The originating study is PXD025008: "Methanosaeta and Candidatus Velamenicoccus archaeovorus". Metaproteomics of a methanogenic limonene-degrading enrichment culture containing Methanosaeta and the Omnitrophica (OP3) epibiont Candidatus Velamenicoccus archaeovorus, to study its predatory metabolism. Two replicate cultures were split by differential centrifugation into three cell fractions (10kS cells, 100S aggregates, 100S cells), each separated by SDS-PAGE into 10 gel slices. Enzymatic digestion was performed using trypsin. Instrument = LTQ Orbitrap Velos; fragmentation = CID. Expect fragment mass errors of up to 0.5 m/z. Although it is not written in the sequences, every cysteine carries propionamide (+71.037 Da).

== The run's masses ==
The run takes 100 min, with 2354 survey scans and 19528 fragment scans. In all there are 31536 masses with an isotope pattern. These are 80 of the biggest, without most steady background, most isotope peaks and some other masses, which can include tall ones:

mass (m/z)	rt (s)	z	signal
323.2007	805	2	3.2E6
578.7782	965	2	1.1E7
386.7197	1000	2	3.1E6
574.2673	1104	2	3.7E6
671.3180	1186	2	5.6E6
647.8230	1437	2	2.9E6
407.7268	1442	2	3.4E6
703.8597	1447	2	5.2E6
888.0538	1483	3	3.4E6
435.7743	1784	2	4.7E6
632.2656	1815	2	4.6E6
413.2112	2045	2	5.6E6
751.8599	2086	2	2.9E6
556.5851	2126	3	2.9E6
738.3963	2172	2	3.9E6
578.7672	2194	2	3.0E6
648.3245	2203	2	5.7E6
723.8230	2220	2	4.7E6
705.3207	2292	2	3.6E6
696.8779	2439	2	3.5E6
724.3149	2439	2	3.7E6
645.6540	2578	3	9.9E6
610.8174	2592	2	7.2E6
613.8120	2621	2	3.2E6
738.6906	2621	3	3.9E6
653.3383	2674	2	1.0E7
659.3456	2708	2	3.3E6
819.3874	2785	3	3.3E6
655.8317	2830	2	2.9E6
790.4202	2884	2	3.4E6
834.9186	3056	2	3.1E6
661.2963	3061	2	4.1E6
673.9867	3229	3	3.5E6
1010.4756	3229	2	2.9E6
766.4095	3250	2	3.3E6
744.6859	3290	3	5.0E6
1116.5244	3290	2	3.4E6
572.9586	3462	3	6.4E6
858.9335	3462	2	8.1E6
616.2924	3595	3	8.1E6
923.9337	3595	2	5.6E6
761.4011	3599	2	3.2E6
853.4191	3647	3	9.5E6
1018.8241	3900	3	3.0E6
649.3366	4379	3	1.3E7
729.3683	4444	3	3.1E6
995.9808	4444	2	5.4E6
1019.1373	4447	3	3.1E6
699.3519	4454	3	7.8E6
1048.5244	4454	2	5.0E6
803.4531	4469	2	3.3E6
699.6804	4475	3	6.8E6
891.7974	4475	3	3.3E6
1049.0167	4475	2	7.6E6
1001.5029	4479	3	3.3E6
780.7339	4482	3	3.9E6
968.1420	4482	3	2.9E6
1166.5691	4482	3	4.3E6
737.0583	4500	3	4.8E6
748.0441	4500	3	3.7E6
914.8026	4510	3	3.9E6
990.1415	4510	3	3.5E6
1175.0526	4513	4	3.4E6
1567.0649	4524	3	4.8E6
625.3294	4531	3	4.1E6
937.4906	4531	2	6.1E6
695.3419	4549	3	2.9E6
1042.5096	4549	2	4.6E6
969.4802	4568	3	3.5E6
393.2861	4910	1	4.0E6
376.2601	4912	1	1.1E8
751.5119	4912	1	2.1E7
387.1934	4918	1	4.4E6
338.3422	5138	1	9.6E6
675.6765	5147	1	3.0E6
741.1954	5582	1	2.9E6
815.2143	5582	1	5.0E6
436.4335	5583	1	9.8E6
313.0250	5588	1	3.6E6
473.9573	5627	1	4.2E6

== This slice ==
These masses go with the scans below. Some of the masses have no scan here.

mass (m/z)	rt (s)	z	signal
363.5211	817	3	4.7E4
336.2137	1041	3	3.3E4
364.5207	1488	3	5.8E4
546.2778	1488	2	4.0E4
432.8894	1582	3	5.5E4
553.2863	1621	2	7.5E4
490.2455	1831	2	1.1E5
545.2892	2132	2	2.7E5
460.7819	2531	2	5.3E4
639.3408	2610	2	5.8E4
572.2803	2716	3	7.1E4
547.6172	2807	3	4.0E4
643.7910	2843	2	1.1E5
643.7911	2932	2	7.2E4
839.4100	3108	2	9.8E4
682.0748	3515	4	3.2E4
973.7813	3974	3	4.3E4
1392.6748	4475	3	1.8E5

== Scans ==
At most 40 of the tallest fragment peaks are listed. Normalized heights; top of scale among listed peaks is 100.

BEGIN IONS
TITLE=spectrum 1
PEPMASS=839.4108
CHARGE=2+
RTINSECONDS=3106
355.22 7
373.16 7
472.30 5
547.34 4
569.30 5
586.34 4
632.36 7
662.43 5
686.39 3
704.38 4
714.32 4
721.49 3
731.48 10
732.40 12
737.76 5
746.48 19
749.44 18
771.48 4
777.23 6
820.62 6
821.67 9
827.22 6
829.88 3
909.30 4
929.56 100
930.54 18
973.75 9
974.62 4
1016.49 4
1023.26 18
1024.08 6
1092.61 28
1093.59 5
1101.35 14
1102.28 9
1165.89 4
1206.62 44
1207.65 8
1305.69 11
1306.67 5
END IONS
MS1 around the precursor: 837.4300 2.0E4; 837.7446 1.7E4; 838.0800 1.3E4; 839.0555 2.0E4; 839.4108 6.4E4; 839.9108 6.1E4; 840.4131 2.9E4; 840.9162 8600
Assigned peaks:
m/z 547.34: y5
m/z 662.43: y6 +D
m/z 929.56: y9 +PGL
m/z 1092.61: y10 +Y
m/z 1206.62: y11 +N
m/z 746.48: y13++ +WV
m/z 472.30: b4
m/z 586.34: b5 +N
m/z 749.44: b6 +Y
m/z 1016.49: b9 +PGL
m/z 569.30: b5-NH3
m/z 731.48: b6-H2O
m/z 732.40: b6-NH3
m/z 721.49: a6
m/z 1305.69: y12 or b12
m/z 930.54: y9 isotope
m/z 1093.59: y10 isotope
m/z 1207.65: y11 isotope
Sequences that fit:
  VSWVNYPGLDSSPEK: secure

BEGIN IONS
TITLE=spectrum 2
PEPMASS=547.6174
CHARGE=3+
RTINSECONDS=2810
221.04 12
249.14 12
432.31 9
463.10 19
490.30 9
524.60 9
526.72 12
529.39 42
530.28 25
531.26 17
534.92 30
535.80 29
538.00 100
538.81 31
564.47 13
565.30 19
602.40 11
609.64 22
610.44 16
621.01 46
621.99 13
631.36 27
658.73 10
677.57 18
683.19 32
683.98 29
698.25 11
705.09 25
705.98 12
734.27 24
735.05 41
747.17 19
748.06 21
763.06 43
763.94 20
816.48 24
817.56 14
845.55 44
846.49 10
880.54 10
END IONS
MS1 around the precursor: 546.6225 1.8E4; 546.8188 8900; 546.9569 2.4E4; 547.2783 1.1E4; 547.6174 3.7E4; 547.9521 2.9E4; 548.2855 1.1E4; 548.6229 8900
Assigned peaks:
m/z 565.30: y4
m/z 564.47: y9++
m/z 698.25: b6
Sequences that fit:
  RIEDALNTYYQVR: probable

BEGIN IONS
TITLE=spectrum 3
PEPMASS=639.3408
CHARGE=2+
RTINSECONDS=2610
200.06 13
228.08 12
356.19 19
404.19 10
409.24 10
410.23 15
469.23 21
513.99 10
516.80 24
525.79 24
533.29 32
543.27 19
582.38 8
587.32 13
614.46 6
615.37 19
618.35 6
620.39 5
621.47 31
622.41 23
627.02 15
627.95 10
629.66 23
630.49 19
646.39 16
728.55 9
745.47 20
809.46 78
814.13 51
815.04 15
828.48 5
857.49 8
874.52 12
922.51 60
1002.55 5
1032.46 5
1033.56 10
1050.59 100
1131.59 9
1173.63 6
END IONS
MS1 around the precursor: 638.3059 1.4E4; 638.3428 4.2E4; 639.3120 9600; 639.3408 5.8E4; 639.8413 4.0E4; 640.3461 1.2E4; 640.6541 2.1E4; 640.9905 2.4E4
Assigned peaks:
m/z 404.19: y3 +QEK
m/z 533.29: y4 +E
m/z 646.39: y5 +L
m/z 809.46: y6 +Y
m/z 922.51: y7 +L
m/z 1050.59: y8 +Q
m/z 525.79: y8++
m/z 582.38: y9++ +I
m/z 228.08: b2 +NI
m/z 356.19: b3 +Q
m/z 469.23: b4 +L
m/z 745.47: b6 +YL
m/z 874.52: b7 +E
m/z 1002.55: b8 +Q
m/z 1131.59: b9 +E
m/z 1032.46: y8-H2O
m/z 1033.56: y8-NH3
m/z 516.80: y8-H2O++
m/z 614.46: b5-H2O
m/z 615.37: b5-NH3
m/z 857.49: b7-NH3
m/z 200.06: a2
Sequences that fit:
  NIQLYLEQEK: secure

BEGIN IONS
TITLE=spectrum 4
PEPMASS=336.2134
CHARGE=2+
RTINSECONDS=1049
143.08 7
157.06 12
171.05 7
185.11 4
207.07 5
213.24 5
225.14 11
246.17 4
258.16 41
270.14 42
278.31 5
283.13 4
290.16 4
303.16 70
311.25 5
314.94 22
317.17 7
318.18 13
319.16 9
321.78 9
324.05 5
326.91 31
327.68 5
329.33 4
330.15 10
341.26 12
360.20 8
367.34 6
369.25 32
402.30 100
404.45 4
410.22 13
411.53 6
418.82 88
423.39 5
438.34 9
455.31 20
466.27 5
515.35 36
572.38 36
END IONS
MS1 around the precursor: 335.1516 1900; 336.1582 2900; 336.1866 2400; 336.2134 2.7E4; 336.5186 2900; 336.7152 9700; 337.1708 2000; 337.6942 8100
Assigned peaks:
m/z 246.17: y2 +AR
m/z 303.16: y3 +G
m/z 402.30: y4 +V
m/z 515.35: y5 +I
m/z 258.16: y5++
m/z 572.38: y6 +G
m/z 157.06: b2 +VG
m/z 270.14: b3 +I
m/z 369.25: b4 +V
m/z 341.26: a4
m/z 326.91: p-H2O++
Sequences that fit:
  VGIVGAR: secure

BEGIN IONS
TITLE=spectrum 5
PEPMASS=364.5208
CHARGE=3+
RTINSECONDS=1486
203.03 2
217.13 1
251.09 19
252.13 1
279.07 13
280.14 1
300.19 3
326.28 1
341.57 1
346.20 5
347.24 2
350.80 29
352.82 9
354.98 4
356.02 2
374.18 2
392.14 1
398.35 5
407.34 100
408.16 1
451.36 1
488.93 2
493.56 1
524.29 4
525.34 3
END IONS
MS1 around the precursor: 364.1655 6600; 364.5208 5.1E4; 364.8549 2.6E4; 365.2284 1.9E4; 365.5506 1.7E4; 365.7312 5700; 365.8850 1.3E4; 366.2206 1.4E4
Assigned peaks:
m/z 300.19: y5++
m/z 350.80: y6++ +T
m/z 407.34: y7++ +I
m/z 488.93: y8++ +Y
m/z 279.07: b2 +DY
m/z 346.20: y3-NH3
m/z 398.35: y7-H2O++
m/z 251.09: a2 or y4++
Sequences that fit:
  DYITVHTSR: secure

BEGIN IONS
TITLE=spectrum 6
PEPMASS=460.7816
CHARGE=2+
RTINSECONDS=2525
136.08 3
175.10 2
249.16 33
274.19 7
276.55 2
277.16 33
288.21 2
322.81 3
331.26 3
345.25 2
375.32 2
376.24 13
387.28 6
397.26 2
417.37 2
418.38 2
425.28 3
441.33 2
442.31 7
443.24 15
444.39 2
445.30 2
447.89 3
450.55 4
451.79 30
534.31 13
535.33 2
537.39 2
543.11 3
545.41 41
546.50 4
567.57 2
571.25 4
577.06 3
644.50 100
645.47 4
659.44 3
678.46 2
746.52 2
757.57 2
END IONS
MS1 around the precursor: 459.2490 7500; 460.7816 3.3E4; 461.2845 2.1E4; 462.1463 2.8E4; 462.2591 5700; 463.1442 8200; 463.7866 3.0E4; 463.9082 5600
Assigned peaks:
m/z 175.10: y1 +R
m/z 274.19: y2 +V
m/z 375.32: y3 +T
m/z 545.41: y5 +IG
m/z 644.50: y6 +V
m/z 322.81: y6++
m/z 277.16: b2 +IY
m/z 376.24: b3 +V
m/z 746.52: b7
m/z 249.16: a2
m/z 451.79: p-H2O++
m/z 136.08: Y immonium
m/z 645.47: y6 isotope
Sequences that fit:
  IYVIGTVR: secure

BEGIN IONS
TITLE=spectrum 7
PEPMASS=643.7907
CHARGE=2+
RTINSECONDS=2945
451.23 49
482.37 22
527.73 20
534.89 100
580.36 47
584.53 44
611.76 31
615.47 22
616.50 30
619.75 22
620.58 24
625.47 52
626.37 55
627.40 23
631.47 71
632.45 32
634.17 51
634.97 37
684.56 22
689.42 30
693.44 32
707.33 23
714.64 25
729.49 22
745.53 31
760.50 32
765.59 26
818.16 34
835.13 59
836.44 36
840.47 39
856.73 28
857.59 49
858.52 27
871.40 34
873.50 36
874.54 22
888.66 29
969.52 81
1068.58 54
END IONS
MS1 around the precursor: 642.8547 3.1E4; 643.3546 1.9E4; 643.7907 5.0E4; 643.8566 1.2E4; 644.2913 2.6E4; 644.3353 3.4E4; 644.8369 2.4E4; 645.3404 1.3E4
Assigned peaks:
m/z 451.23: y3 +FER
m/z 580.36: y4 +E
m/z 693.44: y5 +L
m/z 840.47: y6 +M[+15.9949]
m/z 969.52: y7 +E
m/z 1068.58: y8 +V
m/z 534.89: y8++
m/z 707.33: b6
m/z 836.44: b7 +E
m/z 689.42: b6-H2O
Sequences that fit:
  SMVEM[+15.9949]LEFER: secure

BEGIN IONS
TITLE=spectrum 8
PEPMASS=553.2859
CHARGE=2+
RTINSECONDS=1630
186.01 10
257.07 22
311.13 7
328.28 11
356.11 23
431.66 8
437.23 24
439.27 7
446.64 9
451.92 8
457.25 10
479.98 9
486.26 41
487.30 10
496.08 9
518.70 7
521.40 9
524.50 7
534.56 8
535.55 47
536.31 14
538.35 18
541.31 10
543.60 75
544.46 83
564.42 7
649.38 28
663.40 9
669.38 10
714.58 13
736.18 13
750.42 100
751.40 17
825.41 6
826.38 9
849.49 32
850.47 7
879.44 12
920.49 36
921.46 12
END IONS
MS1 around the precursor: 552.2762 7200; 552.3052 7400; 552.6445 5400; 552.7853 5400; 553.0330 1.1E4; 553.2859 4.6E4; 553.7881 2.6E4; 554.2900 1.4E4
Assigned peaks:
m/z 437.23: y3 +M[+15.9949]DR
m/z 649.38: y5 +VL
m/z 750.42: y6 +T
m/z 849.49: y7 +V
m/z 920.49: y8 +A
m/z 186.01: b2 +GQ
m/z 257.07: b3 +A
m/z 356.11: b4 +V
m/z 457.25: b5 +T
m/z 669.38: b7 +VL
m/z 451.92: y8-H2O++
m/z 439.27: b5-H2O
m/z 538.35: b6-H2O
m/z 328.28: a4
m/z 544.46: p-H2O++
m/z 751.40: y6 isotope
m/z 850.47: y7 isotope
m/z 921.46: y8 isotope
Sequences that fit:
  GQAVTVLM[+15.9949]DR: secure

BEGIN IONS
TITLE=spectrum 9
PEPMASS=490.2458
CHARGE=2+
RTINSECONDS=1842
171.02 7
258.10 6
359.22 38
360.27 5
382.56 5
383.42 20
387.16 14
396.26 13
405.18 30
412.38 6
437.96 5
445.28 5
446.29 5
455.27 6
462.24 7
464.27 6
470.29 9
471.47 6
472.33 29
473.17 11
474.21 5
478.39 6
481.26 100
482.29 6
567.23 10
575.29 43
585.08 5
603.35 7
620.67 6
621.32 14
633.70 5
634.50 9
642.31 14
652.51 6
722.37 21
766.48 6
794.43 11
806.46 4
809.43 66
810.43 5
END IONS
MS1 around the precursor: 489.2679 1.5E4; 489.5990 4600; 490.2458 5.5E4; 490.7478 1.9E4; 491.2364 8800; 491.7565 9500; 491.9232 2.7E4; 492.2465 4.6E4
Assigned peaks:
m/z 359.22: y3 +PSR
m/z 575.29: y5 +SE
m/z 722.37: y6 +F
m/z 809.43: y7 +S
m/z 171.02: b2 +GI
m/z 258.10: b3 +S
m/z 405.18: b4 +F
m/z 621.32: b6 +SE
m/z 470.29: y4-H2O
m/z 396.26: y7-H2O++
m/z 387.16: b4-H2O
m/z 603.35: b6-H2O
m/z 464.27: a5
m/z 481.26: p-H2O++
m/z 360.27: y3 isotope
m/z 810.43: y7 isotope
Sequences that fit:
  GISFSEPSR: secure

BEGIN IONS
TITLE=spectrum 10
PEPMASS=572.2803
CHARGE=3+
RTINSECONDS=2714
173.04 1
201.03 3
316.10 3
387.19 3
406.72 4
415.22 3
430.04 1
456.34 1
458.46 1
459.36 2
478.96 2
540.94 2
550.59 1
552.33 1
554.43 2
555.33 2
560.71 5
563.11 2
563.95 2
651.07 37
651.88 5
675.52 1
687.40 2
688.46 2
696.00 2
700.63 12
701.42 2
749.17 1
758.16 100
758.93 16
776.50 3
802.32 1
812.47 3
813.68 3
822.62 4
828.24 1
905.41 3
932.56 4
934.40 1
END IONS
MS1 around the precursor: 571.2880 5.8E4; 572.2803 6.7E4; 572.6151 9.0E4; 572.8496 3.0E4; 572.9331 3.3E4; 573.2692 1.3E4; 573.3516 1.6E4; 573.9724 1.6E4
Assigned peaks:
m/z 459.36: y8++
m/z 651.07: y11++ +YGY
m/z 700.63: y12++ +V
m/z 758.16: y13++ +D
m/z 822.62: y14++ +E
m/z 201.03: b2 +AE
m/z 316.10: b3 +D
m/z 415.22: b4 +V
m/z 387.19: a4
Sequences that fit:
  AEDVYGYTRDELVGK: probable

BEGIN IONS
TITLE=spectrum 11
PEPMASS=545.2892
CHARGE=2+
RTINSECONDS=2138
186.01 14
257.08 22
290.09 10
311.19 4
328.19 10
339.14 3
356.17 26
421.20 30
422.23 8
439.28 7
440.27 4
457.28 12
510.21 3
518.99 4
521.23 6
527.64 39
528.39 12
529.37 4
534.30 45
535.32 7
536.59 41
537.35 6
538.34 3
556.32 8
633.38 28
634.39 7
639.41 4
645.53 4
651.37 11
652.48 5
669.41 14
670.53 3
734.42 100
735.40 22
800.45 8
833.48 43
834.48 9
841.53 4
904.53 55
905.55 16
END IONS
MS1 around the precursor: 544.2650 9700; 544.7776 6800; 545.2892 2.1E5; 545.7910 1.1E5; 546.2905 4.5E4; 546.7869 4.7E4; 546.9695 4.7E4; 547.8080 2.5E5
Compared with scan 8, the neutral mass is about 15.99 Da lighter. Shared peaks include scan 8's b2, b3, b4, b5 and b7. Moved by the same mass: scan 8's y3 to 421.20, y5 to 633.38, y6 to 734.42, y7 to 833.48, y8 to 904.53.
Assigned peaks:
m/z 290.09: y2 +DR
m/z 421.20: y3 +M
m/z 534.30: y4 +L
m/z 633.38: y5 +V
m/z 734.42: y6 +T
m/z 833.48: y7 +V
m/z 904.53: y8 +A
m/z 186.01: b2 +GQ
m/z 257.08: b3 +A
m/z 356.17: b4 +V
m/z 457.28: b5 +T
m/z 556.32: b6 +V
m/z 669.41: b7 +L
m/z 800.45: b8 +M
m/z 339.14: b4-NH3
m/z 439.28: b5-H2O
m/z 651.37: b7-H2O
m/z 328.19: a4
m/z 536.59: p-H2O++
m/z 422.23: y3 isotope
m/z 535.32: y4 isotope
m/z 634.39: y5 isotope
m/z 670.53: b7 isotope
m/z 735.40: y6 isotope
m/z 834.48: y7 isotope
m/z 905.55: y8 isotope
Sequences that fit:
  GQAVTVLMDR: secure

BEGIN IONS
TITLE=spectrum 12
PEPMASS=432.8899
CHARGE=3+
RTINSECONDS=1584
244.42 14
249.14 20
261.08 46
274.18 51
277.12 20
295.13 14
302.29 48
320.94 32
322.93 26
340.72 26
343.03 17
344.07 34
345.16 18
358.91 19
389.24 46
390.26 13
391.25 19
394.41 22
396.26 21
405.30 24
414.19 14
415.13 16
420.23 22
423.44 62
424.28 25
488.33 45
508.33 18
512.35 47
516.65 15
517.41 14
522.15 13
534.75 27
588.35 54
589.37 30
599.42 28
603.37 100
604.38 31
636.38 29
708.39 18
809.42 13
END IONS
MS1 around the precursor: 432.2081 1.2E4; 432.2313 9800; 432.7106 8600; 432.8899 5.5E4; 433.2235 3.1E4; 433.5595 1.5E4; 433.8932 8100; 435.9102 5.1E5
Assigned peaks:
m/z 274.18: y2 +VR
m/z 389.24: y3 +D
m/z 488.33: y4 +V
m/z 589.37: y5 +T
m/z 534.75: y10++
m/z 599.42: y11++ +E
m/z 708.39: b7
m/z 809.42: b8 +T
m/z 512.35: b10++ +VD
m/z 396.26: b8-H2O++
m/z 405.30: b8++ or b4-H2O
m/z 390.26: y3 isotope
Sequences that fit:
  VEGHGDITVDVR: secure

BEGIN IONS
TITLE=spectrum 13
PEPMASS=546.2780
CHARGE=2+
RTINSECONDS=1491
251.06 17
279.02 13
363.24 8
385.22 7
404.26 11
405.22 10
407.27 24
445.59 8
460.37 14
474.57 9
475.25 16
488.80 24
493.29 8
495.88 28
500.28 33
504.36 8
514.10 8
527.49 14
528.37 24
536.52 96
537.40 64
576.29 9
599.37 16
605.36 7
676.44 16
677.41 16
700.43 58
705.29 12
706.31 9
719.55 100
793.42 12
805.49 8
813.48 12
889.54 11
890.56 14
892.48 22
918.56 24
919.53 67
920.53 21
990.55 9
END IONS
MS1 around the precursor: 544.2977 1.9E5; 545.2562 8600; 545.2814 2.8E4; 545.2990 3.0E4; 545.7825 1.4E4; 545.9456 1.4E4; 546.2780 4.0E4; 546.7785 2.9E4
The same neutral mass as scan 5, at another charge and at about the same time. The peaks in common include scan 5's b2, y7++ and y8++.
Assigned peaks:
m/z 363.24: y3 +TSR
m/z 500.28: y4 +H
m/z 599.37: y5 +V
m/z 700.43: y6 +T
m/z 813.48: y7 +I
m/z 407.27: y7++
m/z 488.80: y8++ +Y
m/z 279.02: b2 +DY
m/z 493.29: b4 +IT
m/z 475.25: b4-H2O
m/z 251.06: a2
Sequences that fit:
  DYITVHTSR: secure

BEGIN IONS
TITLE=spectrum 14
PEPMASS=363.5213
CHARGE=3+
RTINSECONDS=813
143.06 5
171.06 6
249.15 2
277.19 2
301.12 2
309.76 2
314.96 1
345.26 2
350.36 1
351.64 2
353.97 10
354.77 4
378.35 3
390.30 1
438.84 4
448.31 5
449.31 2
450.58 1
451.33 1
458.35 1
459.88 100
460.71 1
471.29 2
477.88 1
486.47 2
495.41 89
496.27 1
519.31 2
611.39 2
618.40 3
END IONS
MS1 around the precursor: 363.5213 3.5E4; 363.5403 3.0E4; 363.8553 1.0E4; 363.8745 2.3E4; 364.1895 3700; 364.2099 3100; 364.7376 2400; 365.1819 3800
Assigned peaks:
m/z 519.31: y4
m/z 618.40: y5 +V
m/z 378.35: y6++ +H
m/z 459.88: y7++ +Y
m/z 495.41: y8++ +A
m/z 171.06: b2 +VA
m/z 471.29: b4 +YH
m/z 486.47: y8-H2O++
Sequences that fit:
  VAYHVENTR: secure

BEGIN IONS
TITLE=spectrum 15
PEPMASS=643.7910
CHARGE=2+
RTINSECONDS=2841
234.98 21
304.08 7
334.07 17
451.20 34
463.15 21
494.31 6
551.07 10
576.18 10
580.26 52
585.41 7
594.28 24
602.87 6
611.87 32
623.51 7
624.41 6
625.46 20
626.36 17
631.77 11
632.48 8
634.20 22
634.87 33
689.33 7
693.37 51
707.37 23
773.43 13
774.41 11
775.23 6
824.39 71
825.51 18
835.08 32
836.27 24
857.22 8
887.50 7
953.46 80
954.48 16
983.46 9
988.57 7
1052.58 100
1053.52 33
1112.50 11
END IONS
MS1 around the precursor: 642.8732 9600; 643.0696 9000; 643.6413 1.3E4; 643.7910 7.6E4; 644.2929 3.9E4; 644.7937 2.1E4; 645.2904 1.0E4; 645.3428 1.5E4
The same precursor as scan 7, but 2 min earlier. A modification may sit on another residue here, which would move the fragments between the two sites. Shared peaks include that scan's b6, y3, y4 and y5.
Assigned peaks:
m/z 304.08: y2 +ER
m/z 451.20: y3 +F
m/z 580.26: y4 +E
m/z 693.37: y5 +L
m/z 824.39: y6 +M
m/z 953.46: y7 +E
m/z 1052.58: y8 +V
m/z 234.98: b2 +SM[+15.9949]
m/z 334.07: b3 +V
m/z 463.15: b4 +E
m/z 594.28: b5 +M
m/z 707.37: b6 +L
m/z 983.46: b8 +EF
m/z 1112.50: b9 +E
m/z 576.18: b5-H2O
m/z 689.33: b6-H2O
m/z 634.87: p-H2O++
m/z 825.51: y6 isotope
m/z 954.48: y7 isotope
m/z 1053.52: y8 isotope
Sequences that fit:
  SM[+15.9949]VEMLEFER: secure

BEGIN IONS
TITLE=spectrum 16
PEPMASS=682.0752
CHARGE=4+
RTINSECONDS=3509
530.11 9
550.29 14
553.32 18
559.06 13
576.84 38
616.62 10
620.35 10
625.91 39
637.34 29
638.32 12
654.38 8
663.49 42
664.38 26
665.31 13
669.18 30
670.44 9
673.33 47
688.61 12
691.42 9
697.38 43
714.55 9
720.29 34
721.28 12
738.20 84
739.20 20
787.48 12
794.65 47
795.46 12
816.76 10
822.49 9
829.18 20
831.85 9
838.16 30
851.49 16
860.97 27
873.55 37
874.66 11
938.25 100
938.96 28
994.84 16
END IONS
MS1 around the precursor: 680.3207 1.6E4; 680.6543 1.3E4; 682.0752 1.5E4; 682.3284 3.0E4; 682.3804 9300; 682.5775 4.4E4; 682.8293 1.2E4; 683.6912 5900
Assigned peaks:
m/z 550.29: y4
m/z 637.34: y5 +S
m/z 851.49: y7 +LT
m/z 688.61: b11++
m/z 794.65: b13++ +VL
m/z 838.16: b14++ +S
m/z 873.55: b15++ +A
m/z 938.25: b16++ +E
m/z 994.84: b17++ +L
m/z 663.49: b17+++
m/z 697.38: b18+++ +T
m/z 654.38: y17-NH3+++
m/z 738.20: b12++ or y6
m/z 638.32: y5 isotope
Sequences that fit:
  GRDEQYRNELNVLSAELTSCDNK: probable

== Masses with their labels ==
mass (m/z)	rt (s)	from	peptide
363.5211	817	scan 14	VAYHVENTR
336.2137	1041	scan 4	VGIVGAR
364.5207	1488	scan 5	DYITVHTSR
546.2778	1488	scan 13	DYITVHTSR
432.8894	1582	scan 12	VEGHGDITVDVR
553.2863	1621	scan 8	GQAVTVLM[+15.9949]DR
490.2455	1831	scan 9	GISFSEPSR
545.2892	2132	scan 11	GQAVTVLMDR
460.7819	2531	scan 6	IYVIGTVR
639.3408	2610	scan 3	NIQLYLEQEK
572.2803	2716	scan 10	AEDVYGYTRDELVGK
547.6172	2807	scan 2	RIEDALNTYYQVR
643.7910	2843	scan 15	SM[+15.9949]VEMLEFER
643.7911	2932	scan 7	SMVEM[+15.9949]LEFER
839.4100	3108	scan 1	VSWVNYPGLDSSPEK
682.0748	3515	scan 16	GRDEQYRNELNVLSAELTSCDNK
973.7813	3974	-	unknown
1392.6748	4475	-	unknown